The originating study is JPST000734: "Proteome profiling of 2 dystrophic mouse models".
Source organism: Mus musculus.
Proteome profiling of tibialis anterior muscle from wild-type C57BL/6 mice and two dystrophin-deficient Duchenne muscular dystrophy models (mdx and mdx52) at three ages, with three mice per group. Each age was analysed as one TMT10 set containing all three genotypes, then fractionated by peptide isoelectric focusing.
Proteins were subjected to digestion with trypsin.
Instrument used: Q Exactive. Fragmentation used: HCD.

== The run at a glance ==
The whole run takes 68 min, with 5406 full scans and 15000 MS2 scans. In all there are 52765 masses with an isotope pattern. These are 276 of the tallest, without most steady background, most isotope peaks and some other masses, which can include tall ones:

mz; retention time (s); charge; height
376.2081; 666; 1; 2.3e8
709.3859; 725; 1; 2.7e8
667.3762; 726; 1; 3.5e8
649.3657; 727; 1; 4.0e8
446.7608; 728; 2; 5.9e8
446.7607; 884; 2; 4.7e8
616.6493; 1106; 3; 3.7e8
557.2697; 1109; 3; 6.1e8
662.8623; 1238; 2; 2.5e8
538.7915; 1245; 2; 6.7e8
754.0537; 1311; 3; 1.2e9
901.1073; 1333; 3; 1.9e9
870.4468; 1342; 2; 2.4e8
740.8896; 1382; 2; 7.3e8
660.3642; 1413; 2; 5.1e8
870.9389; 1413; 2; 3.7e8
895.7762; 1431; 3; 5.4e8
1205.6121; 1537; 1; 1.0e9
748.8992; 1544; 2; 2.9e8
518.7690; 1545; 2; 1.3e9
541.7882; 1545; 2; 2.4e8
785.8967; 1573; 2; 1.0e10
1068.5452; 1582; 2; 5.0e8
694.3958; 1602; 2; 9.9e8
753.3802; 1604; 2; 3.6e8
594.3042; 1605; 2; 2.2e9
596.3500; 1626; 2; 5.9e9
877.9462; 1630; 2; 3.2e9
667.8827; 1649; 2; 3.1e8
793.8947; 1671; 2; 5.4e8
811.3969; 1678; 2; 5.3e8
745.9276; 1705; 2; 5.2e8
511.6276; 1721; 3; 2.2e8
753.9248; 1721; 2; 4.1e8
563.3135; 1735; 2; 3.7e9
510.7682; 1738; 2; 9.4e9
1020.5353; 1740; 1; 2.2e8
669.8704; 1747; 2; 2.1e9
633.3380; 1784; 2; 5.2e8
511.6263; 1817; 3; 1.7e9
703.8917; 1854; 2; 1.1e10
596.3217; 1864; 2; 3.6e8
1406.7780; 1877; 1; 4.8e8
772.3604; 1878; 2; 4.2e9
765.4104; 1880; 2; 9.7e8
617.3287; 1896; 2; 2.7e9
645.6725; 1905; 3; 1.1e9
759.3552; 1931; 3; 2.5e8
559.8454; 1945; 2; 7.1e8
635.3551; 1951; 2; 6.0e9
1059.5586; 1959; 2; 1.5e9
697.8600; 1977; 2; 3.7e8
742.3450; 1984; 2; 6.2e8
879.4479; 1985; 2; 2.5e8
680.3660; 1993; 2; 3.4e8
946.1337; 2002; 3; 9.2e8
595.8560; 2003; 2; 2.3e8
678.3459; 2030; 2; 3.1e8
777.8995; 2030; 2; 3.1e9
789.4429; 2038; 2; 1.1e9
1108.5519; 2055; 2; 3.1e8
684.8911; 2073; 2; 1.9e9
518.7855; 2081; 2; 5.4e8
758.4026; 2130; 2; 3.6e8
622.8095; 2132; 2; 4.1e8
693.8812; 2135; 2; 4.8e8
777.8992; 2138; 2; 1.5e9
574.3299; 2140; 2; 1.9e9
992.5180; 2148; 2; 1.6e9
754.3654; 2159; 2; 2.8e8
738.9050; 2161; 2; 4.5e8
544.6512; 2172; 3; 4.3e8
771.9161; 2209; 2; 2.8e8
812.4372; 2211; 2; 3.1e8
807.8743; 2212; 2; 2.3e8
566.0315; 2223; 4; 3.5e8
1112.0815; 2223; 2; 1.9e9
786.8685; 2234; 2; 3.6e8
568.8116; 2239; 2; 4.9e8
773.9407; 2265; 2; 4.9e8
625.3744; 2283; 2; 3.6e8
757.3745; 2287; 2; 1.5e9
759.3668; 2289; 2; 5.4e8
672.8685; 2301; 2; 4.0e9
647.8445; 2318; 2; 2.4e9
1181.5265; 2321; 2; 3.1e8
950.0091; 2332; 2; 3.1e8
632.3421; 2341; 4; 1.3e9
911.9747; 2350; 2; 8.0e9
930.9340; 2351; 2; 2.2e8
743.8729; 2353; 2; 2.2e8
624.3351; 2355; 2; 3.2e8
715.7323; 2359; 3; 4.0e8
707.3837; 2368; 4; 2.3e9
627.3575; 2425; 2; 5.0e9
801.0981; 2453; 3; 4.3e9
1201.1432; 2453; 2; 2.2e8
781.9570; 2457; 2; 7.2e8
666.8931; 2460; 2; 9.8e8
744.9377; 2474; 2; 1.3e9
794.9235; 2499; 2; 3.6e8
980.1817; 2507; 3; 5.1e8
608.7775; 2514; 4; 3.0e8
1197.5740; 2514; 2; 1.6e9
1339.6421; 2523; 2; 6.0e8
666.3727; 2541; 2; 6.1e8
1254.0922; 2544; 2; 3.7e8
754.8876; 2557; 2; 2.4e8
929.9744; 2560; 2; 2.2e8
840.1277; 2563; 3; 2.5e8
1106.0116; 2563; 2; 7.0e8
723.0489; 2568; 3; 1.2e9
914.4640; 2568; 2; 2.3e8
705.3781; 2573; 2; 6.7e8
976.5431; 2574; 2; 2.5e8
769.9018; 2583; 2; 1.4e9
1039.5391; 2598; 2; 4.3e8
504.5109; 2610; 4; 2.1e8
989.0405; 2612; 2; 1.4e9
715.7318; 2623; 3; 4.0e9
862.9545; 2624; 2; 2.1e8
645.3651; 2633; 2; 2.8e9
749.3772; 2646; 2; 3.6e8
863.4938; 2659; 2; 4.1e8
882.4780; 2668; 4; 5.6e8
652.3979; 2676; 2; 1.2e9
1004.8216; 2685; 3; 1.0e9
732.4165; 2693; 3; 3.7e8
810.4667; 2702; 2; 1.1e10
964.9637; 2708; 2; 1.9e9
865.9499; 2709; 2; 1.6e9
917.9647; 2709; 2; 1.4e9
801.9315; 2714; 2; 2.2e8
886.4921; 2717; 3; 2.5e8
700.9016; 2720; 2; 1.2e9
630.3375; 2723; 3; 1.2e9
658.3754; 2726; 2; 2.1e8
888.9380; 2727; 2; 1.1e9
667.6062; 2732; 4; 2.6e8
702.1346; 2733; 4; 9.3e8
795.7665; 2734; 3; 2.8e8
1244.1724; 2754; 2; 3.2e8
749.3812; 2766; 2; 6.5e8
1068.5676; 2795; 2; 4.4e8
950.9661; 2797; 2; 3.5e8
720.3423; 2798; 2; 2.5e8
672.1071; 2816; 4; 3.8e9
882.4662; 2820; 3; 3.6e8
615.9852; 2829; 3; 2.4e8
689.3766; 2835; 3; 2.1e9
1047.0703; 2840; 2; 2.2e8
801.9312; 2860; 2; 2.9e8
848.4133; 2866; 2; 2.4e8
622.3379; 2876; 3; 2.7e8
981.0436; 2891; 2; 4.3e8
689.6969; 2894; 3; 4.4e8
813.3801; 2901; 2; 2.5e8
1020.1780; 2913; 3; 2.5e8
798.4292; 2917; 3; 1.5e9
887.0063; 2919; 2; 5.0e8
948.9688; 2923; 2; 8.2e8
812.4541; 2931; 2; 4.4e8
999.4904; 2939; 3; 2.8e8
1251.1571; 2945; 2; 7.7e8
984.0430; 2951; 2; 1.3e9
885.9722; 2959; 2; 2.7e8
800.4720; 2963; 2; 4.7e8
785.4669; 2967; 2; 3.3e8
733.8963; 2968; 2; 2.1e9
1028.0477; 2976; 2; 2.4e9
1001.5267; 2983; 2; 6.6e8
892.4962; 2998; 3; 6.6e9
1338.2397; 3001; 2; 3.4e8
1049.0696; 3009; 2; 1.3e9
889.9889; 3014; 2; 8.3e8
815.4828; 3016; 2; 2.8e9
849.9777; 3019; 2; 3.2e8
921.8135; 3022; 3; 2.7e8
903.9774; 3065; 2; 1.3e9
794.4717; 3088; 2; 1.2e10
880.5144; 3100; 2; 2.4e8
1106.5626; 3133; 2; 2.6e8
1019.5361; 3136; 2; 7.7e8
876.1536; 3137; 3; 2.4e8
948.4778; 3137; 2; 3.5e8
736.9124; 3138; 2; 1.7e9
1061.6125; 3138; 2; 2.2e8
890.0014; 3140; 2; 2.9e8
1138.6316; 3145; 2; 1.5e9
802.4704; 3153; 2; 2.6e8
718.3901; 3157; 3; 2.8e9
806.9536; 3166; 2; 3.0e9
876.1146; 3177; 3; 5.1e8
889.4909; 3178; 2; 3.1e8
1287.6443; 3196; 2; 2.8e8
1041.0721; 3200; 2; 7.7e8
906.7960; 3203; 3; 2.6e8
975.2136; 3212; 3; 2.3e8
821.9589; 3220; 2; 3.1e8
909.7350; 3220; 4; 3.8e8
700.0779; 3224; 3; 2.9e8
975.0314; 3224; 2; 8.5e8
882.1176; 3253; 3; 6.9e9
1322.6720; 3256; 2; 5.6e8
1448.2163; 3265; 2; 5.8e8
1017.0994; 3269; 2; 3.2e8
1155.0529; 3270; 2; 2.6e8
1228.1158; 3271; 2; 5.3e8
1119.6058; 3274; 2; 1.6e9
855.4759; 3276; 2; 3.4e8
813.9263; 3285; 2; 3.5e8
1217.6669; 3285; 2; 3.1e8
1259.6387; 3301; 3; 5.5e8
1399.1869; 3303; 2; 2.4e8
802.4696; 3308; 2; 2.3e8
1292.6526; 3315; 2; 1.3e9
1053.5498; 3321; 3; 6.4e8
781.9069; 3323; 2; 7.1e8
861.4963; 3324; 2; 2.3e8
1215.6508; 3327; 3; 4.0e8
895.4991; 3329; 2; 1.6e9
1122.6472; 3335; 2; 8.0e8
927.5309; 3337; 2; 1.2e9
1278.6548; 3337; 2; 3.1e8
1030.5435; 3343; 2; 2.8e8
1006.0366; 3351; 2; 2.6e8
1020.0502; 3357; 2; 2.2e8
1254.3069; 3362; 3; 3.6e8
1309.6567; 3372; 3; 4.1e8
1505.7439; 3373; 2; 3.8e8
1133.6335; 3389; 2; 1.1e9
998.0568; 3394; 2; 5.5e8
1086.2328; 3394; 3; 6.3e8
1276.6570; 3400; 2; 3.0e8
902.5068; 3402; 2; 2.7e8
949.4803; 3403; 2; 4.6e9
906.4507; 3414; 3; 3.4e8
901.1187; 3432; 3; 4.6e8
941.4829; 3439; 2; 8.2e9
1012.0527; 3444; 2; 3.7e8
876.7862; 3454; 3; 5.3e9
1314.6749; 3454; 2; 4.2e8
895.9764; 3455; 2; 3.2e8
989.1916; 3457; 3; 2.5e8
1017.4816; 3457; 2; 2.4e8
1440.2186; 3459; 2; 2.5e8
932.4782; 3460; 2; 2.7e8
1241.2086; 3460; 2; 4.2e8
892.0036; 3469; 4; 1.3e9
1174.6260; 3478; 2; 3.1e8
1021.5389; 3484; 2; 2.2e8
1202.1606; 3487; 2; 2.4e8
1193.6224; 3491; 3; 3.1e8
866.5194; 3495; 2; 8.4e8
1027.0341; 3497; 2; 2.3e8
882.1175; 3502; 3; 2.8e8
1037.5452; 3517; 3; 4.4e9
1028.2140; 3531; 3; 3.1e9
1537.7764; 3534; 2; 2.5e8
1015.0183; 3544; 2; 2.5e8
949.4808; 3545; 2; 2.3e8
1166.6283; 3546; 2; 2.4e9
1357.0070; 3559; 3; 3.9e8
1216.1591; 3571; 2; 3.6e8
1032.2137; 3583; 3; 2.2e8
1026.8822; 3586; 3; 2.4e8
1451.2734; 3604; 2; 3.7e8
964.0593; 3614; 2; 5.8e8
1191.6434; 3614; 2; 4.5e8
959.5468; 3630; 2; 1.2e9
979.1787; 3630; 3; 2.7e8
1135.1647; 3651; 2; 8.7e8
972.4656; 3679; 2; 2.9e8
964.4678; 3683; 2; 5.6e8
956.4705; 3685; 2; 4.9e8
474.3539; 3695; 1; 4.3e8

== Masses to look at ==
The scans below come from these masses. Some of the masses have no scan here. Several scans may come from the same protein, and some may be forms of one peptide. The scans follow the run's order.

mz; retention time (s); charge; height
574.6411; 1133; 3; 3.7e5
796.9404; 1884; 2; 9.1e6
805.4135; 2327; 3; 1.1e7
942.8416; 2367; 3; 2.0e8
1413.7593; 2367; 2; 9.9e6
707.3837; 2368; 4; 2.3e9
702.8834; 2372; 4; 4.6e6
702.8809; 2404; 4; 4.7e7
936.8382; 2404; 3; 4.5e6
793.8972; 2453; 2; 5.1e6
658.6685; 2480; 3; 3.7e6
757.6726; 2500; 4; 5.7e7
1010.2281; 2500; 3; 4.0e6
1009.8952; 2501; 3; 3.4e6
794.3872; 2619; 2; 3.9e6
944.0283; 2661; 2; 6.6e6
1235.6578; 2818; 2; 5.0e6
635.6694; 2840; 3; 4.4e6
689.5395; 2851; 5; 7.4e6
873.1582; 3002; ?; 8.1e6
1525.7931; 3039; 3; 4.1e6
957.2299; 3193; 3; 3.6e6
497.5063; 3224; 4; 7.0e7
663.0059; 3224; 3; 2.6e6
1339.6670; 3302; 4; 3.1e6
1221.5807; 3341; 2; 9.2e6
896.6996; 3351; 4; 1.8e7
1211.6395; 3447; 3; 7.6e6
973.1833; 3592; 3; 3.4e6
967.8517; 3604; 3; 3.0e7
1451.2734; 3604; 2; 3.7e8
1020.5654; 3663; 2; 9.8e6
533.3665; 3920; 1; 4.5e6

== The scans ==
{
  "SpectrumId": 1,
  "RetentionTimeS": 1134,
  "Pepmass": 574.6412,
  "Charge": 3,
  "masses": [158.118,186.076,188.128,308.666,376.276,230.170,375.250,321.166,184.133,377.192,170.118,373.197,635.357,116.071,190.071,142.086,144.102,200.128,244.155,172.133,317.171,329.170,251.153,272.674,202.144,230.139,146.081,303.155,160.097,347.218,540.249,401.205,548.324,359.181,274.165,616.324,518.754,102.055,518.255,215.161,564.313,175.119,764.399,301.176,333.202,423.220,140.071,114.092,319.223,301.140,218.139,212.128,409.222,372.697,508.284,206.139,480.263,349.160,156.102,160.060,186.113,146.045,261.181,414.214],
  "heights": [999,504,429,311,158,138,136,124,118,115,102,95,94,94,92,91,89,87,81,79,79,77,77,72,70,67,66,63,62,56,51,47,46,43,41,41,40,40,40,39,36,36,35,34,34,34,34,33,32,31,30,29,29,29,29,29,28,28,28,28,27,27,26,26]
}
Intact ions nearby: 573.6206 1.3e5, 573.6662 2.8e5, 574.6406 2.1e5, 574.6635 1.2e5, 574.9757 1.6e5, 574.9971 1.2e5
Identified fragments: 376.28: y1+, 548.32: y3+, 635.36: y4+, 764.40: y5+, 251.15: b2++, 616.32: b3+, 308.67: b3++, 372.70: b4++, 423.22: b5++, 414.21: b5-H2O++, 102.06: E immonium, 230.17: whole tag
Plausible peptides: {"[TMT6plex]-RDDQTLESGDK[TMT6plex]": "high, 90%"}
From: Titin (Ttn, A2ASS6)

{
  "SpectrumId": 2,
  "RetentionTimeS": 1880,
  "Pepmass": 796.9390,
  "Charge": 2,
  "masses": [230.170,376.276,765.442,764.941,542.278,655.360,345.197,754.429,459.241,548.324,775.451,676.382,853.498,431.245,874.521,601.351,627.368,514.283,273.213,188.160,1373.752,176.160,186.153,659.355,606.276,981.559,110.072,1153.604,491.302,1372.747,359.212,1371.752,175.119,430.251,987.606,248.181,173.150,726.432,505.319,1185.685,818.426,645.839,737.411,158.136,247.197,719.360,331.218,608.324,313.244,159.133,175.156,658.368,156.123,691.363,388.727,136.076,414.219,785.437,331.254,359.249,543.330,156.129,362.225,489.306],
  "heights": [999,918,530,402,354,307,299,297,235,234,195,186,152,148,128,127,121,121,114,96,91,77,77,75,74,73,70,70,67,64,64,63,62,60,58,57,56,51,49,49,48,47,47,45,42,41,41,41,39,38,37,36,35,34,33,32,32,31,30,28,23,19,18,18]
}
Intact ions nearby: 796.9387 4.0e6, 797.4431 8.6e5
Identified fragments: 376.28: y1+, 491.30: y2+, 548.32: y3+, 676.38: y4+, 775.45: y5+, 874.52: y6+, 987.61: y7+, 345.20: b1+, 459.24: b2+, 606.28: b3+, 719.36: b4+, 818.43: b5+, 359.25: y1-NH3+, 658.37: y4-H2O+, 659.36: y4-NH3+, 542.28: b3-CH4SO+, 655.36: b4-CH4SO+, 754.43: b5-CH4SO+, 853.50: b6-CH4SO+, 981.56: b7-CH4SO+, 1153.60: b9-CH4SO+, 431.25: a2+, 691.36: a4+, 764.94: p-CH4SO++, 230.17: whole tag, 765.44: p-CH4SO++ 13C
Plausible peptides: {"[TMT6plex]-N[Deamidated]NM[Oxidation]IVVQGDK[TMT6plex]": "very high, 98%"}
From: Titin (Ttn, A2ASS6)

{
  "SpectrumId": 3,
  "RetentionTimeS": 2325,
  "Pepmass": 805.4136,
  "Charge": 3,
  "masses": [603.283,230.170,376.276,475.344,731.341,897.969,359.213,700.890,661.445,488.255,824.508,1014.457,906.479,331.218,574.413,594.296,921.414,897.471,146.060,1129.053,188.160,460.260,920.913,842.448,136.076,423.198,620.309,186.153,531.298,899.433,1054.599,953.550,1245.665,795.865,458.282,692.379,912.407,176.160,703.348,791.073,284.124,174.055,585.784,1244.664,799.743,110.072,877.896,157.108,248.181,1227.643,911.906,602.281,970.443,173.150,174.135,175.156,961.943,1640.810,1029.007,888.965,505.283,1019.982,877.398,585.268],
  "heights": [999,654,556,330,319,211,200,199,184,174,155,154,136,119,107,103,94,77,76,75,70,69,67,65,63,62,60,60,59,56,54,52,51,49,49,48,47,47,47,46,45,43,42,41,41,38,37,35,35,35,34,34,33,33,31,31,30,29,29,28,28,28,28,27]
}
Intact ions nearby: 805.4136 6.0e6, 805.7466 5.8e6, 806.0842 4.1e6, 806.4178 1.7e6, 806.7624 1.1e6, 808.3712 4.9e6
Identified fragments: 376.28: y1+, 475.34: y2+, 574.41: y3+, 661.45: y4+, 824.51: y5+, 953.55: y6+, 1054.60: y7+, 1244.66: y8+, 700.89: y9++, 842.45: y12++, 906.48: y13++, 359.21: b1+, 488.26: b2+, 603.28: b3+, 731.34: b4+, 899.43: b6+, 1014.46: b7+, 585.78: b8++, 795.87: b11++, 877.40: b12++, 920.91: b13++, 970.44: b14++, 1019.98: b15++, 1227.64: y8-NH3+, 692.38: y9-NH3++, 897.47: y13-H2O++, 897.97: y13-NH3++, 585.27: b3-H2O+, 911.91: b13-H2O++, 912.41: b13-NH3++, 961.94: b14-NH3++, 331.22: a1+, 460.26: a2+, 703.35: a4+, 799.74: p-NH3+++, 284.12: internal PAD, 136.08: Y immonium, 230.17: whole tag, 877.90: b12++ 13C, 921.41: b13++ 13C, 1245.67: y8+ 13C
Plausible peptides: {"[TMT6plex]-EEDQPADRW[Trp->Kynurenin]TEYSVVK[TMT6plex]": "high, 90%"}
From: Titin (Ttn, A2ASS6)

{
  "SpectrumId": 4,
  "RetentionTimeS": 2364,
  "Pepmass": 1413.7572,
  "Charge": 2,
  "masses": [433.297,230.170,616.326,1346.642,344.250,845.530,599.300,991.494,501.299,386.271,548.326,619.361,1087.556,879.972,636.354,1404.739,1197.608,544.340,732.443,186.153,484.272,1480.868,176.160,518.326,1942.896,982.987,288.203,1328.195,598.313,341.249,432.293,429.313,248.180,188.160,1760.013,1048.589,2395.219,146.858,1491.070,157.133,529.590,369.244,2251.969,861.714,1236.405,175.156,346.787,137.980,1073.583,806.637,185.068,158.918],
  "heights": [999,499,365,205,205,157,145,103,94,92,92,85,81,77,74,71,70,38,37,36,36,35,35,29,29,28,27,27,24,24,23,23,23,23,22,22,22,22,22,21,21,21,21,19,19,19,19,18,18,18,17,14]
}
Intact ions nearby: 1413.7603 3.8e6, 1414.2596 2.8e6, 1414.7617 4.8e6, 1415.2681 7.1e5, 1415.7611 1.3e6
Identified fragments: 433.30: y2+, 548.33: y3+, 619.36: y4+, 732.44: y5+, 845.53: y6+, 1480.87: y9+, 386.27: b1+, 501.30: b2+, 616.33: b3+, 1087.56: b7+, 1346.64: b10+, 991.49: b13++, 1197.61: b17++, 484.27: b2-NH3+, 598.31: b3-H2O+, 599.30: b3-NH3+, 982.99: b13-NH3++, 1404.74: p-H2O++, 636.35: internal DK[TMT6plex]Y, 230.17: whole tag
Plausible peptides: {"[TMT6plex]-RDDQTLESGDK[TMT6plex]YDIIADGK[TMT6plex]": "very high, 99%"}
From: Titin (Ttn, A2ASS6)

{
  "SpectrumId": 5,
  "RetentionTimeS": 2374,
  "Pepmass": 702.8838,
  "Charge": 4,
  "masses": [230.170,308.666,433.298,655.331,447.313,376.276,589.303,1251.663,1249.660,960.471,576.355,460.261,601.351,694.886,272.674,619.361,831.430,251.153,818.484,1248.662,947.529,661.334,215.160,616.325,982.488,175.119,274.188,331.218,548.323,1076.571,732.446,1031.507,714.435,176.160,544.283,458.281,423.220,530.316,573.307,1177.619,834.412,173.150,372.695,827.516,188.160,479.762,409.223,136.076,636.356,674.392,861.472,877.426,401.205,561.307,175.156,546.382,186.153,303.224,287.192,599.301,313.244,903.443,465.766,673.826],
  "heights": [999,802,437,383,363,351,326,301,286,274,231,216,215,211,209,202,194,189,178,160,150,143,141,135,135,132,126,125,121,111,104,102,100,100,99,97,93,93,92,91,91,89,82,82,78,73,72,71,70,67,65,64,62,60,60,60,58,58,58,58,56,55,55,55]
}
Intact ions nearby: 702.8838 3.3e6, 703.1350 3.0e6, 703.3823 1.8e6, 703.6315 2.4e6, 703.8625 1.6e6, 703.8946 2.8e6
Compared with scan 4, the neutral mass is about 17.99 Da lighter. The peaks in common include that scan's b3+, y2+, y3+, y4+ and y5+. Shifted by that mass, divided by the ion's charge: that scan's b13++ to 982.49.
Identified fragments: 376.28: y1+, 433.30: y2+, 548.32: y3+, 619.36: y4+, 732.45: y5+, 861.47: y12++, 251.15: b2++, 616.33: b3+, 308.67: b3++, 372.70: b4++, 423.22: b5++, 479.76: b6++, 544.28: b7++, 673.83: b10++, 982.49: b13++, 655.33: b13+++, 530.32: y3-H2O+, 601.35: y4-H2O+, 714.44: y5-H2O+, 827.52: y6-H2O+, 599.30: b3-NH3+, 636.36: internal DK[TMT6plex]Y, 136.08: Y immonium, 230.17: whole tag
Plausible peptides: {"[TMT6plex]-RDDQTLESGDK[TMT6plex]YD[Dehydrated]IIADGK[TMT6plex]": "moderate, 70%", "[TMT6plex]-RDDQTLESGD[Dehydrated]K[TMT6plex]YDIIADGK[TMT6plex]": "very low, 10%"}
From: Titin (Ttn, A2ASS6), if the peptide is right

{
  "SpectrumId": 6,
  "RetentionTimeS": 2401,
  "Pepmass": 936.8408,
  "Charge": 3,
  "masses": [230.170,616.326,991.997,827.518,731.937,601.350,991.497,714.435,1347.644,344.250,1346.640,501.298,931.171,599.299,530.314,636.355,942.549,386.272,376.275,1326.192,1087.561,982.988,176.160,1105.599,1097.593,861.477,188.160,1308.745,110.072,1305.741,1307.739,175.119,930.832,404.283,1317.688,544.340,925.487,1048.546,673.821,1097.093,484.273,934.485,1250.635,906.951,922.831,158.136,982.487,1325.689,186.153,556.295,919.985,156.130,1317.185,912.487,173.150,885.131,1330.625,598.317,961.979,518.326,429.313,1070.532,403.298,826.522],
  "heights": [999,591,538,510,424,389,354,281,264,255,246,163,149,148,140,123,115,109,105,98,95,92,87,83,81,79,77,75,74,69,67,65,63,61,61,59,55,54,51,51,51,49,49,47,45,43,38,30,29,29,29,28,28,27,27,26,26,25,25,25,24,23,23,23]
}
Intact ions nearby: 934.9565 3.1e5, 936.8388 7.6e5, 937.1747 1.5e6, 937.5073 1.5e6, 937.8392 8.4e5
Against scan 4, this peptide measures about 18.00 Da lighter. Recurring here: that scan's b1+, b2+, b3+, b7+, b10+ and b13++. Shifted by that mass: that scan's y3+ to 530.31, y4+ to 601.35, y5+ to 714.44, y6+ to 827.52.
Identified fragments: 376.28: y1+, 530.31: y3+, 601.35: y4+, 714.44: y5+, 827.52: y6+, 942.55: y7+, 1105.60: y8+, 731.94: y9++, 861.48: y12++, 1097.09: y16++, 386.27: b1+, 501.30: b2+, 616.33: b3+, 1087.56: b7+, 1346.64: b10+, 673.82: b10++, 991.50: b13++, 484.27: b2-NH3+, 598.32: b3-H2O+, 599.30: b3-NH3+, 1070.53: b7-NH3+, 982.49: b13-H2O++, 982.99: b13-NH3++, 930.83: p-H2O+++, 931.17: p-NH3+++, 636.36: internal DK[TMT6plex]Y, 230.17: whole tag, 992.00: b13++ 13C, 1097.59: y16++ 13C, 1347.64: b10+ 13C
Plausible peptides: {"[TMT6plex]-RDDQTLESGDK[TMT6plex]YDIIAD[Dehydrated]GK[TMT6plex]": "high, 90%"}
From: Titin (Ttn, A2ASS6)

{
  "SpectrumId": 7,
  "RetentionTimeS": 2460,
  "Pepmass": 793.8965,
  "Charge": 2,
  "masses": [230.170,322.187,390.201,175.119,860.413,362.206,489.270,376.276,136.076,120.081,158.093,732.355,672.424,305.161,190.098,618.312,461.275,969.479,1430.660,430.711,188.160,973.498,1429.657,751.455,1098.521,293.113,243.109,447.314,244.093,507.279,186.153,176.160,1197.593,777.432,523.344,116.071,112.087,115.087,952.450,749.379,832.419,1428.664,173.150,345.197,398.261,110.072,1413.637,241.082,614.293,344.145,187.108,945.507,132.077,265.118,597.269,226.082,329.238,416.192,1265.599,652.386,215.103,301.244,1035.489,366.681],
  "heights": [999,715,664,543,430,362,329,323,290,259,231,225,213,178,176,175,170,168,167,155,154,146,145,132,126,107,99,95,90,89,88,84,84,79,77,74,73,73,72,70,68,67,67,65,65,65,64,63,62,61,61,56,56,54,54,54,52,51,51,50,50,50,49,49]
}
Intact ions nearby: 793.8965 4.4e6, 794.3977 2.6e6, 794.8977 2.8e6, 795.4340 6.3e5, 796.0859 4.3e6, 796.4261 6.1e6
Identified fragments: 175.12: y1+, 322.19: y2+, 614.29: y4+, 969.48: y7+, 1098.52: y8+, 1197.59: y9+, 390.20: b1+, 489.27: b2+, 618.31: b3+, 732.36: b4+, 860.41: b5+, 973.50: b6+, 1265.60: b8+, 158.09: y1-NH3+, 305.16: y2-NH3+, 597.27: y4-NH3+, 952.45: y7-NH3+, 362.21: a1+, 461.28: a2+, 832.42: a5+, 945.51: a6+, 226.08: internal EN-H2O, 243.11: internal NQ, 244.09: internal EN, 265.12: internal YE-CO, 293.11: internal YE, 112.09: R-NH3 immonium, 120.08: F immonium, 136.08: Y immonium, 230.17: whole tag
Plausible peptides: {"[TMT6plex]-C[Carbamidomethyl]VENQIYEFR": "very high, 99%"}
From: Titin (Ttn, A2ASS6)

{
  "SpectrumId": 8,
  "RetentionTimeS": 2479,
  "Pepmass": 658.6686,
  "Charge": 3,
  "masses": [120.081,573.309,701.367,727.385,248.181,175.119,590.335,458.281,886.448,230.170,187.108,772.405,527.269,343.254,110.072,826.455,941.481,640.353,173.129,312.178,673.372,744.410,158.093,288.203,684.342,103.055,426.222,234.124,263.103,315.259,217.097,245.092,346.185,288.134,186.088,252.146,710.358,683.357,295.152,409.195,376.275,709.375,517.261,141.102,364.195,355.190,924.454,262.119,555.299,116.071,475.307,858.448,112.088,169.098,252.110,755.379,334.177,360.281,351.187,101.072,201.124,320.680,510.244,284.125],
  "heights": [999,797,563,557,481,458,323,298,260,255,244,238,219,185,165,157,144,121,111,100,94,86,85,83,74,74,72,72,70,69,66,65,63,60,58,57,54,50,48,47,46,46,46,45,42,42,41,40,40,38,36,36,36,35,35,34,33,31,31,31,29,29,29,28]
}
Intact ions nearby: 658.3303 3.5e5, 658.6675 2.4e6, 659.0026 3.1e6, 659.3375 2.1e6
Identified fragments: 175.12: y1+, 312.18: y2+, 426.22: y3+, 527.27: y4+, 640.35: y5+, 320.68: y5++, 727.39: y6+, 364.20: y6++, 826.46: y7+, 941.48: y8+, 343.25: b1+, 458.28: b2+, 573.31: b3+, 701.37: b4+, 772.41: b5+, 886.45: b6+, 158.09: y1-NH3+, 295.15: y2-NH3+, 409.20: y3-NH3+, 510.24: y4-NH3+, 709.38: y6-H2O+, 710.36: y6-NH3+, 355.19: y6-H2O++, 924.45: y8-NH3+, 555.30: b3-H2O+, 683.36: b4-H2O+, 684.34: b4-NH3+, 755.38: b5-NH3+, 315.26: a1+, 673.37: a4+, 744.41: a5+, 858.45: a6+, 169.10: internal VS-H2O, 173.13: internal SL-CO, 186.09: internal AN, 187.11: internal VS, 201.12: internal SL, 234.12: internal NF-CO, 252.11: internal NH, 262.12: internal NF, 263.10: internal FN[Deamidated], 101.07: Q immonium, 110.07: H immonium, 112.09: R-NH3 immonium, 120.08: F immonium, 230.17: whole tag
Plausible peptides: {"[TMT6plex]-LDDQANFN[Deamidated]VSLTNHR": "very high, 99%"}
From: Titin (Ttn, A2ASS6)

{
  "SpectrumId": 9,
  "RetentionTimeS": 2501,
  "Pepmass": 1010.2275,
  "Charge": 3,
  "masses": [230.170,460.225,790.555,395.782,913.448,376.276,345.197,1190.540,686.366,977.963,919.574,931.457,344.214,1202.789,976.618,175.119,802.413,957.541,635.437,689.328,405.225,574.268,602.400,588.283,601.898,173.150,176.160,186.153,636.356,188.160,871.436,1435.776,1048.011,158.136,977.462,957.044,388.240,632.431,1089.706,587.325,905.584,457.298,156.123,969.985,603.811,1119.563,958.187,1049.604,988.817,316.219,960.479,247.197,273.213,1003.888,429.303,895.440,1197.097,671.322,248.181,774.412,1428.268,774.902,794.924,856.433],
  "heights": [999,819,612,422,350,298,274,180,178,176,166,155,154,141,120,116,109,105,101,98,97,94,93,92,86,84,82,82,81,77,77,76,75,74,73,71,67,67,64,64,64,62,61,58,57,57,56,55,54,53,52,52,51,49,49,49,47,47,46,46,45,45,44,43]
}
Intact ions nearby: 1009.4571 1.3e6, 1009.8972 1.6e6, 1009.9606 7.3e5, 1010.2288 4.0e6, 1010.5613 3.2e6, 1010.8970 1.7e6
Identified fragments: 376.28: y1+, 790.56: y3+, 395.78: y3++, 905.58: y4+, 976.62: y5+, 1089.71: y6+, 1202.79: y7+, 601.90: y7++, 919.57: y10++, 345.20: b1+, 460.23: b2+, 588.28: b3+, 689.33: b4+, 802.41: b5+, 931.46: b6+, 1190.54: b9+, 913.45: b12++, 969.99: b13++, 1119.56: b16++, 671.32: b4-H2O+, 1003.89: p-H2O+++, 636.36: internal DK[TMT6plex]Y, 230.17: whole tag, 602.40: y7++ 13C
Plausible peptides: {"[TMT6plex]-DDQTLESGDK[TMT6plex]YDIIADGK[TMT6plex]K[TMT6plex] with an M+1 precursor": "very high, 99%"}
From: Titin (Ttn, A2ASS6)

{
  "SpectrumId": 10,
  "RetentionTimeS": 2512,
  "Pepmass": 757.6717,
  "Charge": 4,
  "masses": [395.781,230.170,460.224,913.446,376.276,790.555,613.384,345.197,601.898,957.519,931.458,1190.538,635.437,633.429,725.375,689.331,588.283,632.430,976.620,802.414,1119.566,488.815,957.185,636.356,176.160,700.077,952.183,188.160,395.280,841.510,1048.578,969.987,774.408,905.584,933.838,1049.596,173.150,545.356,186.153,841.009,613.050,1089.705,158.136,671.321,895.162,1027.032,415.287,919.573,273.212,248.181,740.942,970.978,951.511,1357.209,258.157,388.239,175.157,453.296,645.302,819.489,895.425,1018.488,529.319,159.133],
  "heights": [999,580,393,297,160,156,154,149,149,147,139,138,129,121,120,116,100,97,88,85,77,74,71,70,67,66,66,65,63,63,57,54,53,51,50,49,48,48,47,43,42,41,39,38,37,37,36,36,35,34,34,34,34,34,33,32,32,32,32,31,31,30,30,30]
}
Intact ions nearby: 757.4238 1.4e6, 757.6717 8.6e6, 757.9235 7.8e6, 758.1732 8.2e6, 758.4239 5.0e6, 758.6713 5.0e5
Identified fragments: 376.28: y1+, 790.56: y3+, 395.78: y3++, 905.58: y4+, 453.30: y4++, 976.62: y5+, 488.82: y5++, 1089.71: y6+, 545.36: y6++, 601.90: y7++, 740.94: y9++, 919.57: y10++, 613.38: y10+++, 895.16: y18+++, 345.20: b1+, 460.22: b2+, 588.28: b3+, 689.33: b4+, 802.41: b5+, 931.46: b6+, 1018.49: b7+, 1190.54: b9+, 774.41: b10++, 913.45: b12++, 969.99: b13++, 1119.57: b16++, 671.32: b4-H2O+, 415.29: internal GK[TMT6plex], 636.36: internal DK[TMT6plex]Y, 230.17: whole tag
Plausible peptides: {"[TMT6plex]-DDQTLESGDK[TMT6plex]YDIIADGK[TMT6plex]K[TMT6plex]": "very high, 99%"}
From: Titin (Ttn, A2ASS6)

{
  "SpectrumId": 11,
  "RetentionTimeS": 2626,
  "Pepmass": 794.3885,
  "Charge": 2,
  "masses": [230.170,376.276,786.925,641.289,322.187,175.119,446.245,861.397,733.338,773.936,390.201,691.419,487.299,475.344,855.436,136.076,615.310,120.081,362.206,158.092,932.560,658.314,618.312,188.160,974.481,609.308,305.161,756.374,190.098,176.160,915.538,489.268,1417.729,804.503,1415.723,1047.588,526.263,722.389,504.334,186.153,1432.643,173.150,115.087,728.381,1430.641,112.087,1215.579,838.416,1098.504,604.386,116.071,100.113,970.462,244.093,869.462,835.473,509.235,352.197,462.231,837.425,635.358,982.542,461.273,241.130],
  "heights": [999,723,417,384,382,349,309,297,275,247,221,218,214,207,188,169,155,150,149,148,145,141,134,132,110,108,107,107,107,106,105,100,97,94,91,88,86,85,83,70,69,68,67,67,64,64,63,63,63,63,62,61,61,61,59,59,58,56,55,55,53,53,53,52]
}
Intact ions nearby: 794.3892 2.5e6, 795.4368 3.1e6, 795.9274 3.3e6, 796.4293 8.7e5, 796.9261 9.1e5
Compared with scan 7, this peptide measures about 0.98 Da heavier. Recurring here: scan 7's b1+, b2+, b3+, y1+ and y2+. Moved by the same mass: that scan's b4+ to 733.34, b5+ to 861.40, b6+ to 974.48, y7+ to 970.46.
Identified fragments: 175.12: y1+, 322.19: y2+, 855.44: y6+, 970.46: y7+, 390.20: b1+, 489.27: b2+, 618.31: b3+, 733.34: b4+, 861.40: b5+, 974.48: b6+, 158.09: y1-NH3+, 305.16: y2-NH3+, 837.43: y6-H2O+, 838.42: y6-NH3+, 362.21: a1+, 461.27: a2+, 112.09: R-NH3 immonium, 120.08: F immonium, 136.08: Y immonium, 230.17: whole tag
Plausible peptides: {"[TMT6plex]-C[Carbamidomethyl]VEN[Deamidated]QIYEFR": "very high, 99%"}
From: Titin (Ttn, A2ASS6)

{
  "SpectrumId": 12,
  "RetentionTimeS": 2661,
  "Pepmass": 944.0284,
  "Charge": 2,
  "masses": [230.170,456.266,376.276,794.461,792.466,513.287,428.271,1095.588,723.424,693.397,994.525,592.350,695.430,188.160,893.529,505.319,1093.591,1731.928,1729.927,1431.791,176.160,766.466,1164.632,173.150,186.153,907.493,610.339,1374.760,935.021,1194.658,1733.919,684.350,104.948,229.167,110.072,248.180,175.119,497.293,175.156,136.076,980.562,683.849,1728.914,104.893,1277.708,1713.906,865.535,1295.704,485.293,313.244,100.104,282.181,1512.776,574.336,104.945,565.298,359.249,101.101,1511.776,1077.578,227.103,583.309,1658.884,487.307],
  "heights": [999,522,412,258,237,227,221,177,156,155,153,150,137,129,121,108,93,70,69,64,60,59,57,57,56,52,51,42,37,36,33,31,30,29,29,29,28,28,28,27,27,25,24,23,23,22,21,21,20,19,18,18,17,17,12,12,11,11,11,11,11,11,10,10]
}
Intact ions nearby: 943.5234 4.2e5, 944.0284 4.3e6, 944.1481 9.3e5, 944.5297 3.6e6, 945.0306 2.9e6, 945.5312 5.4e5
Identified fragments: 376.28: y1+, 505.32: y2+, 592.35: y3+, 693.40: y4+, 792.47: y5+, 907.49: y6+, 994.53: y7+, 1093.59: y8+, 1164.63: y9+, 1277.71: y10+, 1374.76: y11+, 1431.79: y12+, 456.27: b2+, 513.29: b3+, 610.34: b4+, 723.42: b5+, 794.46: b6+, 893.53: b7+, 980.56: b8+, 1095.59: b9+, 1194.66: b10+, 1295.70: b11+, 1511.78: b13+, 359.25: y1-NH3+, 487.31: y2-H2O+, 574.34: y3-H2O+, 1077.58: b9-H2O+, 428.27: a2+, 485.29: a3+, 695.43: a5+, 766.47: a6+, 865.54: a7+, 935.02: p-H2O++, 282.18: internal PLA, 583.31: internal PLAVSD, 230.17: whole tag, 1512.78: b13+ 13C
Plausible peptides: {"[TMT6plex]-PEGPLAVSDVTSEK[TMT6plex]": "very high, 99%"}
From: Titin (Ttn, A2ASS6)

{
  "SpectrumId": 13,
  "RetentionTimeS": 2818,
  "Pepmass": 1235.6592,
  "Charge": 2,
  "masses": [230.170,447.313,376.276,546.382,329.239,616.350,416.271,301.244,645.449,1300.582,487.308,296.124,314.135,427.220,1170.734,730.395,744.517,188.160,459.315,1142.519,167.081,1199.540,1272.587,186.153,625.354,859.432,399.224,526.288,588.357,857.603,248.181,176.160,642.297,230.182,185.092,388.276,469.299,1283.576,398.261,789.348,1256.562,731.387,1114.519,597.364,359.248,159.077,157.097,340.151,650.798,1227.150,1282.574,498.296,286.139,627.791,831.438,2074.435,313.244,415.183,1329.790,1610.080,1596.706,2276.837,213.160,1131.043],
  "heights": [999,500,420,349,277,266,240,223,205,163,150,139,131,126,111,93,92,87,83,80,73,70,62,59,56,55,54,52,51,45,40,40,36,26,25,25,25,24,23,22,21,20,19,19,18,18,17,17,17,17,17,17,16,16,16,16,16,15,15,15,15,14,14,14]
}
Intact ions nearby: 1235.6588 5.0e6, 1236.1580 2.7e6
Identified fragments: 376.28: y1+, 447.31: y2+, 546.38: y3+, 645.45: y4+, 744.52: y5+, 857.60: y6+, 1170.73: y9+, 329.24: b1+, 416.27: b2+, 487.31: b3+, 616.35: b4+, 730.40: b5+, 859.43: b6+, 1142.52: b9+, 1199.54: b10+, 1300.58: b11+, 359.25: y1-NH3+, 398.26: b2-H2O+, 469.30: b3-H2O+, 1282.57: b11-H2O+, 301.24: a1+, 388.28: a2+, 459.32: a3+, 588.36: a4+, 831.44: a6+, 1114.52: a9+, 1272.59: a11+, 1227.15: p-NH3++, 157.10: internal PS-CO, 159.08: internal SA, 167.08: internal PS-H2O, 185.09: internal PS, 213.16: internal IV, 286.14: internal TPS, 296.12: internal PSE-H2O, 314.14: internal PSE, 415.18: internal TPSE, 427.22: internal PSEI, 526.29: internal PSEIV, 625.35: internal PSEIVV, 230.17: whole tag, 1283.58: b11-H2O+ 13C
Plausible peptides: {"[TMT6plex]-VSAENEN[Ammonia-loss]GEGTPSEIVVVAK[TMT6plex]": "moderate, 70%"}
From: Titin (Ttn, A2ASS6), if the peptide is right

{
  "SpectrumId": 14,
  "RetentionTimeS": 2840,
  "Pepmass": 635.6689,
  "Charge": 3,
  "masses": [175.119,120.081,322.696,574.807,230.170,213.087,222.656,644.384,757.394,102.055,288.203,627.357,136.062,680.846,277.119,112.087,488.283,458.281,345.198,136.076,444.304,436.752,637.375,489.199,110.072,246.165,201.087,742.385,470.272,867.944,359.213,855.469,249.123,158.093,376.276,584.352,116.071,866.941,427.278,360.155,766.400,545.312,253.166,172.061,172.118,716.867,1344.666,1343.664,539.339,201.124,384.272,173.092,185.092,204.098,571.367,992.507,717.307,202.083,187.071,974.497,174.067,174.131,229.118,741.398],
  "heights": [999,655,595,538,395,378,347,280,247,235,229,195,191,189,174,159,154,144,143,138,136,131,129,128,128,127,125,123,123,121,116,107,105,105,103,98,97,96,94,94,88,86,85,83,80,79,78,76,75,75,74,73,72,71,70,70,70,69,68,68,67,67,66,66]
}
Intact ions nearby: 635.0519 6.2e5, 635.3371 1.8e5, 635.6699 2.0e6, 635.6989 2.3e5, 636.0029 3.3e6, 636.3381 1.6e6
Identified fragments: none made
Plausible peptides: unidentified

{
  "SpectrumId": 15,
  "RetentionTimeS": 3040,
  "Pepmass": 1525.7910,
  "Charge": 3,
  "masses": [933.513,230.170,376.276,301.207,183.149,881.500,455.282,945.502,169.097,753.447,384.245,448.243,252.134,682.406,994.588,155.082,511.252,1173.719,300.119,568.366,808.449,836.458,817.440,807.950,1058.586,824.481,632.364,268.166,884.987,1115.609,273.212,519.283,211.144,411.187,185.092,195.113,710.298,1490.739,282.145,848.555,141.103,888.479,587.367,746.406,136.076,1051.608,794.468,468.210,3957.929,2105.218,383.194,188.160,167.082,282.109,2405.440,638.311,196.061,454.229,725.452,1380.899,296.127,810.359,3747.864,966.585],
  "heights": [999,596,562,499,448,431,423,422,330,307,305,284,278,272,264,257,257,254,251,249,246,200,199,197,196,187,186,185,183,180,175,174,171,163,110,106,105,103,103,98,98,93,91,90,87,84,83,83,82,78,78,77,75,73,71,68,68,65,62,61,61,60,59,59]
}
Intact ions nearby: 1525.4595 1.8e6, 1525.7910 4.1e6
Identified fragments: 376.28: y1+, 848.56: y3+, 1173.72: y6+, 587.37: y6++, 807.95: y10++, 836.46: y11++, 884.99: y12++, 933.51: y13++, 301.21: b1+, 448.24: b2+, 519.28: b3+, 632.36: b4+, 746.41: b5+, 817.44: b6+, 888.48: b7+, 945.50: b8+, 1058.59: b9+, 1115.61: b10+, 384.25: b2-CH4SO+, 455.28: b3-CH4SO+, 568.37: b4-CH4SO+, 682.41: b5-CH4SO+, 753.45: b6-CH4SO+, 824.48: b7-CH4SO+, 881.50: b8-CH4SO+, 994.59: b9-CH4SO+, 1051.61: b10-CH4SO+, 273.21: a1+, 141.10: internal PA-CO, 155.08: internal GP, 167.08: internal PS-H2O, 169.10: internal PA, 183.15: internal PI-CO, 185.09: internal PS, 195.11: internal PP, 211.14: internal PI, 252.13: internal GPP, 268.17: internal IGP, 282.11: internal PSD-H2O, 282.15: internal PPS, 300.12: internal PSD, 383.19: internal DPAV, 411.19: internal PPSE, 468.21: internal PSDPA, 511.25: internal PAVAGD, 136.08: Y immonium, 230.17: whole tag, 808.45: y10++ 13C
Plausible peptides: {"[TMT6plex]-AM[Oxidation]AINAAGIGPPSEPSDPAVAGDPIYPPGPPSC[Carbamidomethyl]PEVK[TMT6plex]DK[TMT6plex] with an M+2 precursor": "high, 90%"}
From: Titin (Ttn, A2ASS6)

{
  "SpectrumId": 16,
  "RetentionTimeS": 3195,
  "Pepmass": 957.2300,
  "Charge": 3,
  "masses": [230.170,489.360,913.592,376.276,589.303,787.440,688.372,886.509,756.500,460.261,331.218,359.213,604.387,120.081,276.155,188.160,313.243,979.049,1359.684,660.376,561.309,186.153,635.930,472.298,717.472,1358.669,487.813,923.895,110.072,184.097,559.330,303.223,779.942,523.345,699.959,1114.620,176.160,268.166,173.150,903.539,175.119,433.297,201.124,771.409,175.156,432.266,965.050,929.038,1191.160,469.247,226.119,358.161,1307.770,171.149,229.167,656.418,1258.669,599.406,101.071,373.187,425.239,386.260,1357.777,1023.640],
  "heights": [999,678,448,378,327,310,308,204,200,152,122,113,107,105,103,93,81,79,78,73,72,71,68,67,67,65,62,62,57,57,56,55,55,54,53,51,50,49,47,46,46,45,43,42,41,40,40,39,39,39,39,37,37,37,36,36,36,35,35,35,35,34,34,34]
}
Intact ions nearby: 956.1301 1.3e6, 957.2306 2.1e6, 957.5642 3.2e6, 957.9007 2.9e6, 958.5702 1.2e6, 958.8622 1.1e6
Identified fragments: 376.28: y1+, 489.36: y2+, 604.39: y3+, 717.47: y4+, 913.59: y6+, 635.93: y7++, 699.96: y8++, 756.50: y9++, 331.22: b1+, 460.26: b2+, 589.30: b3+, 688.37: b4+, 787.44: b5+, 886.51: b6+, 1114.62: b7+, 979.05: b12++, 1191.16: b16++, 303.22: a1+, 432.27: a2+, 561.31: a3+, 660.38: a4+, 358.16: internal K[Succinyl]E, 425.24: internal PVLD, 599.41: internal LQK[TMT6plex], 101.07: Q immonium, 230.17: whole tag
Plausible peptides: {"[TMT6plex]-TEEVVVK[Succinyl]EDLQK[TMT6plex]PVLDLK[TMT6plex]": "high, 90%"}
From: Titin (Ttn, A2ASS6)

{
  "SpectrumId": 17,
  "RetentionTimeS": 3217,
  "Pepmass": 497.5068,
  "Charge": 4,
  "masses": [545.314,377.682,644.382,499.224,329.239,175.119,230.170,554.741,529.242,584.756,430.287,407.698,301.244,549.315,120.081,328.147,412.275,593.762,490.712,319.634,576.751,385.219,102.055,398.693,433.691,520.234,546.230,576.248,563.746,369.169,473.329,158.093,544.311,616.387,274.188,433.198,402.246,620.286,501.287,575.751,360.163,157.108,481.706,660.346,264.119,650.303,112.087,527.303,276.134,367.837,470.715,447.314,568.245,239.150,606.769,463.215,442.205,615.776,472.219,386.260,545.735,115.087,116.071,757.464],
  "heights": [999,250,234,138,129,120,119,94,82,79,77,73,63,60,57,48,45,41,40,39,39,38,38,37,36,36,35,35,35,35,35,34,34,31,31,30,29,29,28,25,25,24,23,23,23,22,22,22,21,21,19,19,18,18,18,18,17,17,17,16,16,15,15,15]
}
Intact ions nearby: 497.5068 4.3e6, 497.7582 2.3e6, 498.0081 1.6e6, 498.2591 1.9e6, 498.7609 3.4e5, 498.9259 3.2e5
Identified fragments: 175.12: y1+, 274.19: y2+, 402.25: y3+, 549.32: y4+, 472.22: y7++, 615.78: y10++, 329.24: b1+, 430.29: b2+, 545.31: b3+, 644.38: b4+, 757.46: b5+, 157.11: y1-H2O+, 158.09: y1-NH3+, 385.22: y3-NH3+, 660.35: y5-NH3+, 463.22: y7-H2O++, 606.77: y10-H2O++, 412.28: b2-H2O+, 527.30: b3-H2O+, 301.24: a1+, 616.39: a4+, 276.13: internal QF, 102.06: E immonium, 112.09: R-NH3 immonium, 120.08: F immonium, 230.17: whole tag
Plausible peptides: {"[TMT6plex]-VTDVIEGTEVQFQVR and a calcium ion in place of two protons (+37.947 Da), position not fixed by the fragments": "high, 90%"}
From: Titin (Ttn, A2ASS6)

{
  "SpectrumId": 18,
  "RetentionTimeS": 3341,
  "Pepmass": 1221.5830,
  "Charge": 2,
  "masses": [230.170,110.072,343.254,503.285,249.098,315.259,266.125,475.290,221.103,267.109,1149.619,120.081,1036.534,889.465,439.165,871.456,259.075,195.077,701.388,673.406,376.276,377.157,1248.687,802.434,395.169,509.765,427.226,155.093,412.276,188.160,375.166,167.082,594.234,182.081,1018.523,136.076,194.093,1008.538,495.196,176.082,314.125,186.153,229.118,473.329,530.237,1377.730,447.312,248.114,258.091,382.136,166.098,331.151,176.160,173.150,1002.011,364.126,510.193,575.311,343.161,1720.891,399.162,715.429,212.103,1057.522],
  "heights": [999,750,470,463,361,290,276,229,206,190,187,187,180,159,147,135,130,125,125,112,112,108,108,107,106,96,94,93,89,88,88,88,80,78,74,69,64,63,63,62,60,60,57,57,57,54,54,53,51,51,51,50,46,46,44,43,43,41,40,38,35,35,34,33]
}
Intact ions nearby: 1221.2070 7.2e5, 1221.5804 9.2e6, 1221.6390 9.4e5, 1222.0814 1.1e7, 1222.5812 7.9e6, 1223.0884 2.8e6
Identified fragments: 182.08: y1+, 594.23: y4+, 343.25: b1+, 503.29: b2+, 701.39: b4+, 802.43: b5+, 889.47: b6+, 1036.53: b7+, 1149.62: b8+, 1248.69: b9+, 1377.73: b10+, 1057.52: b16++, 439.17: y3-H2O+, 530.24: y4-CH4SO+, 871.46: b6-H2O+, 1018.52: b7-H2O+, 315.26: a1+, 475.29: a2+, 1008.54: a7+, 229.12: internal VE, 249.10: internal EH-H2O, 258.09: internal C[Carbamidomethyl]P, 266.13: internal HQ, 267.11: internal EH, 343.16: internal VEN, 364.13: internal DEH-H2O, 377.16: internal EHQ-H2O, 382.14: internal DEH, 395.17: internal EHQ, 510.19: internal DEHQ, 110.07: H immonium, 120.08: F immonium, 136.08: Y immonium, 230.17: whole tag
Plausible peptides: {"[TMT6plex]-LC[Carbamidomethyl]PTTSFLVENLDEHQM[Oxidation]Y": "very high, 99%"}
From: Titin (Ttn, A2ASS6)

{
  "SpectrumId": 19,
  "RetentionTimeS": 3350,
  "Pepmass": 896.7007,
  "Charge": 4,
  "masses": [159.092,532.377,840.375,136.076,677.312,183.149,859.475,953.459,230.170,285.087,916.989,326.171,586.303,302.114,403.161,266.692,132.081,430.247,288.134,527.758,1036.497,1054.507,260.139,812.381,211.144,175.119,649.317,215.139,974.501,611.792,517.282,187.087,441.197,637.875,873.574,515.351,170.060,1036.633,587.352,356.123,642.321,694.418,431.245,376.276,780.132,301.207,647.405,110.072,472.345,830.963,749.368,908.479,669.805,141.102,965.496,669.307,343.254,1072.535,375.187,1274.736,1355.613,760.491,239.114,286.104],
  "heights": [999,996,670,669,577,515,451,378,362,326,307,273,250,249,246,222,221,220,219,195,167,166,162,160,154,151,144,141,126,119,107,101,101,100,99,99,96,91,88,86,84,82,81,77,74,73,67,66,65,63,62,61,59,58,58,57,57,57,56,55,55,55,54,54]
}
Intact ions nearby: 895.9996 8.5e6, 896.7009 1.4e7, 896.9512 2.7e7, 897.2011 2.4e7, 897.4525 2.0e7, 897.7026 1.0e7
Identified fragments: 175.12: y1+, 532.38: y2+, 266.69: y2++, 647.41: y3+, 760.49: y4+, 873.57: y5+, 1036.63: y6+, 587.35: y7++, 1274.74: y8+, 637.88: y8++, 694.42: y9++, 830.96: y12++, 859.48: y13++, 916.99: y14++, 974.50: y15++, 301.21: b1+, 430.25: b2+, 517.28: b3+, 677.31: b4+, 840.38: b5+, 953.46: b6+, 1054.51: b7+, 1355.61: b9+, 515.35: y2-NH3+, 908.48: y14-NH3++, 965.50: y15-H2O++, 1036.50: b7-H2O+, 649.32: a4+, 812.38: a5+, 183.15: internal PL-CO, 211.14: internal PL, 215.14: internal LT, 239.11: internal TH, 260.14: internal TW-CO, 288.13: internal TW, 302.11: internal WD, 326.17: internal PLD, 403.16: internal TWD, 441.20: internal PLDN[Deamidated], 110.07: H immonium, 136.08: Y immonium, 159.09: W immonium, 230.17: whole tag
Plausible peptides: {"[TMT6plex]-AESC[Carbamidomethyl]YLTWDAPLDN[Deamidated]GGSEITHYIIDK[TMT6plex]R": "very high, 99%"}
From: Titin (Ttn, A2ASS6)

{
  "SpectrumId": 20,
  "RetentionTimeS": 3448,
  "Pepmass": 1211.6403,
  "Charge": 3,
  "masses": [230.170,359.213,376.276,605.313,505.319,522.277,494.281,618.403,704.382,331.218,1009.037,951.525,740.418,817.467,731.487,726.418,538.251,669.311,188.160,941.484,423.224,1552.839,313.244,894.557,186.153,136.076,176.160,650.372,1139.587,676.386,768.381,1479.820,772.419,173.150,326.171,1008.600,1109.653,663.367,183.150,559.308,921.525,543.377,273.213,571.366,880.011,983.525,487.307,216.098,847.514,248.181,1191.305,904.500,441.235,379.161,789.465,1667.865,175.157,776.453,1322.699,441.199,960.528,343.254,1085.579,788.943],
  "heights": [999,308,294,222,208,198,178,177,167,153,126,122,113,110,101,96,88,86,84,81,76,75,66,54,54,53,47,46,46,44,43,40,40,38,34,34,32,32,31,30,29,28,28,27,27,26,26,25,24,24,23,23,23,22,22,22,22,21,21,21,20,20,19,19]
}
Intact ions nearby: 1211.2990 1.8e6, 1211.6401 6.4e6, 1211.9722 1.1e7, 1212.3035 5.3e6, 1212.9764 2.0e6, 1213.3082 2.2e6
Identified fragments: 376.28: y1+, 505.32: y2+, 618.40: y3+, 731.49: y4+, 894.56: y5+, 1008.60: y6+, 676.39: y9++, 1552.84: y12+, 1667.87: y13+, 359.21: b1+, 522.28: b2+, 669.31: b3+, 768.38: b4+, 772.42: b8++, 983.53: b12++, 487.31: y2-H2O+, 605.31: b3-CH4SO+, 704.38: b4-CH4SO+, 817.47: b5-CH4SO+, 904.50: b6-CH4SO+, 1479.82: b8-CH4SO+, 331.22: a1+, 494.28: a2+, 326.17: internal PLD, 379.16: internal TNY, 423.22: internal PPLD, 441.20: internal PLDD, 538.25: internal PPLDD, 663.37: internal SW[Dioxidation]K[TMT6plex], 776.45: internal ISW[Dioxidation]K[TMT6plex], 136.08: Y immonium, 230.17: whole tag
Plausible peptides: {"[TMT6plex]-EYM[Oxidation]VISW[Dioxidation]K[TMT6plex]PPLDDGGSEITNYIIEK[TMT6plex]": "high, 85%"}
From: Titin (Ttn, A2ASS6)

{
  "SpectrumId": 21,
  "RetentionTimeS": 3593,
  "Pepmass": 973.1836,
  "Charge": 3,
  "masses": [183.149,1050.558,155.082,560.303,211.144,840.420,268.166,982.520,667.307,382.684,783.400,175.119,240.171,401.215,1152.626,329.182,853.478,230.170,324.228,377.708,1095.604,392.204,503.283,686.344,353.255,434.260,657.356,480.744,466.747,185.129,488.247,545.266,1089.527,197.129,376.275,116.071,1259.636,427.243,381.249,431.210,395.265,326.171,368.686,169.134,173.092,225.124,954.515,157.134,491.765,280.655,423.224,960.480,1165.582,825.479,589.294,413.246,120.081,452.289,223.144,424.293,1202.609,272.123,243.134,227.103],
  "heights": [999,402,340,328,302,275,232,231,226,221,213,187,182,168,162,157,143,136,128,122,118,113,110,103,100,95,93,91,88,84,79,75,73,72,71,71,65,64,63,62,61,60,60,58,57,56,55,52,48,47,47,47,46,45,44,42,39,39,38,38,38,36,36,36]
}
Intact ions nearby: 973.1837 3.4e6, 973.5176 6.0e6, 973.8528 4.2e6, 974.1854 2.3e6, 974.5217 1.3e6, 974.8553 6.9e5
Identified fragments: none made
Plausible peptides: unknown

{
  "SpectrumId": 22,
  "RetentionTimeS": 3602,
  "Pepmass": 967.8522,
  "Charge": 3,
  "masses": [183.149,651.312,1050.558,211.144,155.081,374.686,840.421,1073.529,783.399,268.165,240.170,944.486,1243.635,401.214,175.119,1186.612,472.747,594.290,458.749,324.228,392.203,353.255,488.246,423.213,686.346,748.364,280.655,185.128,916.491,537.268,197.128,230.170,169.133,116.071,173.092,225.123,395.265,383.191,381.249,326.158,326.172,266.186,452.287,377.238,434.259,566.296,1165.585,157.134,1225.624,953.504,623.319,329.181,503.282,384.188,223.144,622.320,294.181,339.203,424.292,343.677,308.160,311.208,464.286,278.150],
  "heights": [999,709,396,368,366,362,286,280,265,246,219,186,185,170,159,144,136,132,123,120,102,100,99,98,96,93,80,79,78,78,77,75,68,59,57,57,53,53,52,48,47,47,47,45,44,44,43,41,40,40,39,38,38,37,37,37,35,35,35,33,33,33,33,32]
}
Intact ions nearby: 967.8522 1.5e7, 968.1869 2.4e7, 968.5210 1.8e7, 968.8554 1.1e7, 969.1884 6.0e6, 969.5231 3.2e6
Identified fragments: 175.12: y1+, 401.21: y3+, 488.25: y4+, 686.35: y6+, 343.68: y6++, 783.40: y7+, 392.20: y7++, 840.42: y8+, 953.50: y9+, 1050.56: y10+, 1165.59: y11+, 377.24: b1+, 434.26: b2+, 594.29: b3+, 651.31: b4+, 748.36: b5+, 944.49: b7+, 1073.53: b8+, 1186.61: b9+, 1243.64: b10+, 384.19: y3-NH3+, 1225.62: b10-H2O+, 566.30: a3+, 623.32: a4+, 916.49: a7+, 155.08: internal GP, 157.13: internal LA-CO, 169.13: internal PV-CO, 183.15: internal PI-CO, 185.13: internal LA, 197.13: internal PV, 211.14: internal PI, 268.17: internal IGP, 294.18: internal PPV, 308.16: internal PVE-H2O, 324.23: internal PIL, 326.17: internal PVE, 381.25: internal IGPI, 383.19: internal AVDP, 395.27: internal PILA, 230.17: whole tag
Plausible peptides: {"[TMT6plex]-FGC[Carbamidomethyl]GPPVEIGPILAVDPLGPPTSPER": "very high, 99%"}
From: Titin (Ttn, A2ASS6)

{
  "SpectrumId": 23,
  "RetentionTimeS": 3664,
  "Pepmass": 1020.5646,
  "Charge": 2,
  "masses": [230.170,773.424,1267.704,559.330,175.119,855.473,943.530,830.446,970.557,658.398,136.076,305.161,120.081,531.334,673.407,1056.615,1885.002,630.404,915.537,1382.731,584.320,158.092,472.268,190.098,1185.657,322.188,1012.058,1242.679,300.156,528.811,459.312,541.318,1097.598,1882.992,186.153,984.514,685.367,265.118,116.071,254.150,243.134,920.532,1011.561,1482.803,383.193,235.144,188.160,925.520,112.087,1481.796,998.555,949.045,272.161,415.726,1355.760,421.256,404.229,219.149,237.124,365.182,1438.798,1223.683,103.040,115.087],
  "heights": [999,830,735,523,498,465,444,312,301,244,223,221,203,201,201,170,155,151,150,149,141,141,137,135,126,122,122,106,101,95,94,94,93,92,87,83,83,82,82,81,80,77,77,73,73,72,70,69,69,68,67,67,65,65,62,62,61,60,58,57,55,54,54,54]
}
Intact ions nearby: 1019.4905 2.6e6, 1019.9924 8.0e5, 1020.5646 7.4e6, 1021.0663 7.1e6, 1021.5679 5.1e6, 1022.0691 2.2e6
Identified fragments: 175.12: y1+, 322.19: y2+, 421.26: y3+, 584.32: y4+, 685.37: y5+, 855.47: y7+, 984.51: y8+, 1097.60: y9+, 1267.70: y11+, 1382.73: y12+, 1481.80: y13+, 559.33: b2+, 658.40: b3+, 773.42: b4+, 830.45: b5+, 943.53: b6+, 1056.62: b7+, 528.81: b7++, 1185.66: b8+, 1242.68: b9+, 1355.76: b10+, 158.09: y1-NH3+, 305.16: y2-NH3+, 404.23: y3-NH3+, 541.32: b2-H2O+, 925.52: b6-H2O+, 1438.80: b11-H2O+, 531.33: a2+, 630.40: a3+, 915.54: a6+, 1011.56: p-H2O++, 1012.06: p-NH3++, 237.12: internal TY-CO, 243.13: internal LE, 254.15: internal GLT-H2O, 265.12: internal TY, 272.16: internal GLT, 300.16: internal LEG, 112.09: R-NH3 immonium, 120.08: F immonium, 136.08: Y immonium, 230.17: whole tag, 1482.80: y13+ 13C
Plausible peptides: {"[TMT6plex]-TK[Succinyl]VDGLLEGLTYVFR": "high, 90%"}
From: Titin (Ttn, A2ASS6)

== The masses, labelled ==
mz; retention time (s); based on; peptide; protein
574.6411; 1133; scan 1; [TMT6plex]-RDDQTLESGDK[TMT6plex]; Ttn
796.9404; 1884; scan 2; [TMT6plex]-N[Deamidated]NM[Oxidation]IVVQGDK[TMT6plex]; Ttn
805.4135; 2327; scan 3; [TMT6plex]-EEDQPADRW[Trp->Kynurenin]TEYSVVK[TMT6plex]; Ttn
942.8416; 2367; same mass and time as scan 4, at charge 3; [TMT6plex]-RDDQTLESGDK[TMT6plex]YDIIADGK[TMT6plex]; Ttn
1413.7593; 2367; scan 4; [TMT6plex]-RDDQTLESGDK[TMT6plex]YDIIADGK[TMT6plex]; Ttn
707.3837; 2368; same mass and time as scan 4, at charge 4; [TMT6plex]-RDDQTLESGDK[TMT6plex]YDIIADGK[TMT6plex]; Ttn
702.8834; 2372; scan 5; [TMT6plex]-RDDQTLESGDK[TMT6plex]YD[Dehydrated]IIADGK[TMT6plex] (uncertain); Ttn, if the peptide is right
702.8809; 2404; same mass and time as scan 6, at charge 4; [TMT6plex]-RDDQTLESGDK[TMT6plex]YDIIAD[Dehydrated]GK[TMT6plex]; Ttn
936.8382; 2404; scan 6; [TMT6plex]-RDDQTLESGDK[TMT6plex]YDIIAD[Dehydrated]GK[TMT6plex]; Ttn
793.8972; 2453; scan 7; [TMT6plex]-C[Carbamidomethyl]VENQIYEFR; Ttn
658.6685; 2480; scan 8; [TMT6plex]-LDDQANFN[Deamidated]VSLTNHR; Ttn
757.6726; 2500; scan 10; [TMT6plex]-DDQTLESGDK[TMT6plex]YDIIADGK[TMT6plex]K[TMT6plex]; Ttn
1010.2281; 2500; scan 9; [TMT6plex]-DDQTLESGDK[TMT6plex]YDIIADGK[TMT6plex]K[TMT6plex] with an M+1 precursor; Ttn
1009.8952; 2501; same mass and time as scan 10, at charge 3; [TMT6plex]-DDQTLESGDK[TMT6plex]YDIIADGK[TMT6plex]K[TMT6plex]; Ttn
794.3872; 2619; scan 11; [TMT6plex]-C[Carbamidomethyl]VEN[Deamidated]QIYEFR; Ttn
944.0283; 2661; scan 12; [TMT6plex]-PEGPLAVSDVTSEK[TMT6plex]; Ttn
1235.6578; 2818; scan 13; [TMT6plex]-VSAENEN[Ammonia-loss]GEGTPSEIVVVAK[TMT6plex] (uncertain); Ttn, if the peptide is right
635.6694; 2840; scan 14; unlabelled; -
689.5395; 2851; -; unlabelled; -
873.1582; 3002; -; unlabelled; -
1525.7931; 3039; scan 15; [TMT6plex]-AM[Oxidation]AINAAGIGPPSEPSDPAVAGDPIYPPGPPSC[Carbamidomethyl]PEVK[TMT6plex]DK[TMT6plex] with an M+2 precursor; Ttn
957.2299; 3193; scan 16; [TMT6plex]-TEEVVVK[Succinyl]EDLQK[TMT6plex]PVLDLK[TMT6plex]; Ttn
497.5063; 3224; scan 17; [TMT6plex]-VTDVIEGTEVQFQVR plus a calcium ion in place of two protons (+37.947 Da), site not determined; Ttn
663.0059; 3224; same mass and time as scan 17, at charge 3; [TMT6plex]-VTDVIEGTEVQFQVR plus a calcium ion in place of two protons (+37.947 Da), site not determined; Ttn
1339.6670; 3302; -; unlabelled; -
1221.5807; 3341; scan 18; [TMT6plex]-LC[Carbamidomethyl]PTTSFLVENLDEHQM[Oxidation]Y; Ttn
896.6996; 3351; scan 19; [TMT6plex]-AESC[Carbamidomethyl]YLTWDAPLDN[Deamidated]GGSEITHYIIDK[TMT6plex]R; Ttn
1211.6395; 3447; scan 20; [TMT6plex]-EYM[Oxidation]VISW[Dioxidation]K[TMT6plex]PPLDDGGSEITNYIIEK[TMT6plex]; Ttn
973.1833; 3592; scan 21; unlabelled; -
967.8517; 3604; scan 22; [TMT6plex]-FGC[Carbamidomethyl]GPPVEIGPILAVDPLGPPTSPER; Ttn
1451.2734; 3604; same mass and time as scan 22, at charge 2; [TMT6plex]-FGC[Carbamidomethyl]GPPVEIGPILAVDPLGPPTSPER; Ttn
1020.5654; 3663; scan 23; [TMT6plex]-TK[Succinyl]VDGLLEGLTYVFR; Ttn
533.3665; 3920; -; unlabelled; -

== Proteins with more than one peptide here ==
- Scans 1, 2, 3, 4, 6, 7, 8, 9, 10, 11, 12, 15, 16, 17, 18, 19, 20, 22 and 23: 16 peptides of Titin (Ttn, A2ASS6). These scans cover residues 14375-14394, 14492-14506, 14736-14745, 16034-16048, 16750-16764, 17064-17089, 17137-17154, 17300-17326, 17467-17505, 18716-18740, 19954-19963, 19978-19995, 20628-20643 and 23347-23360 of its 35213 residues. Scans 5 and 13 may belong here too.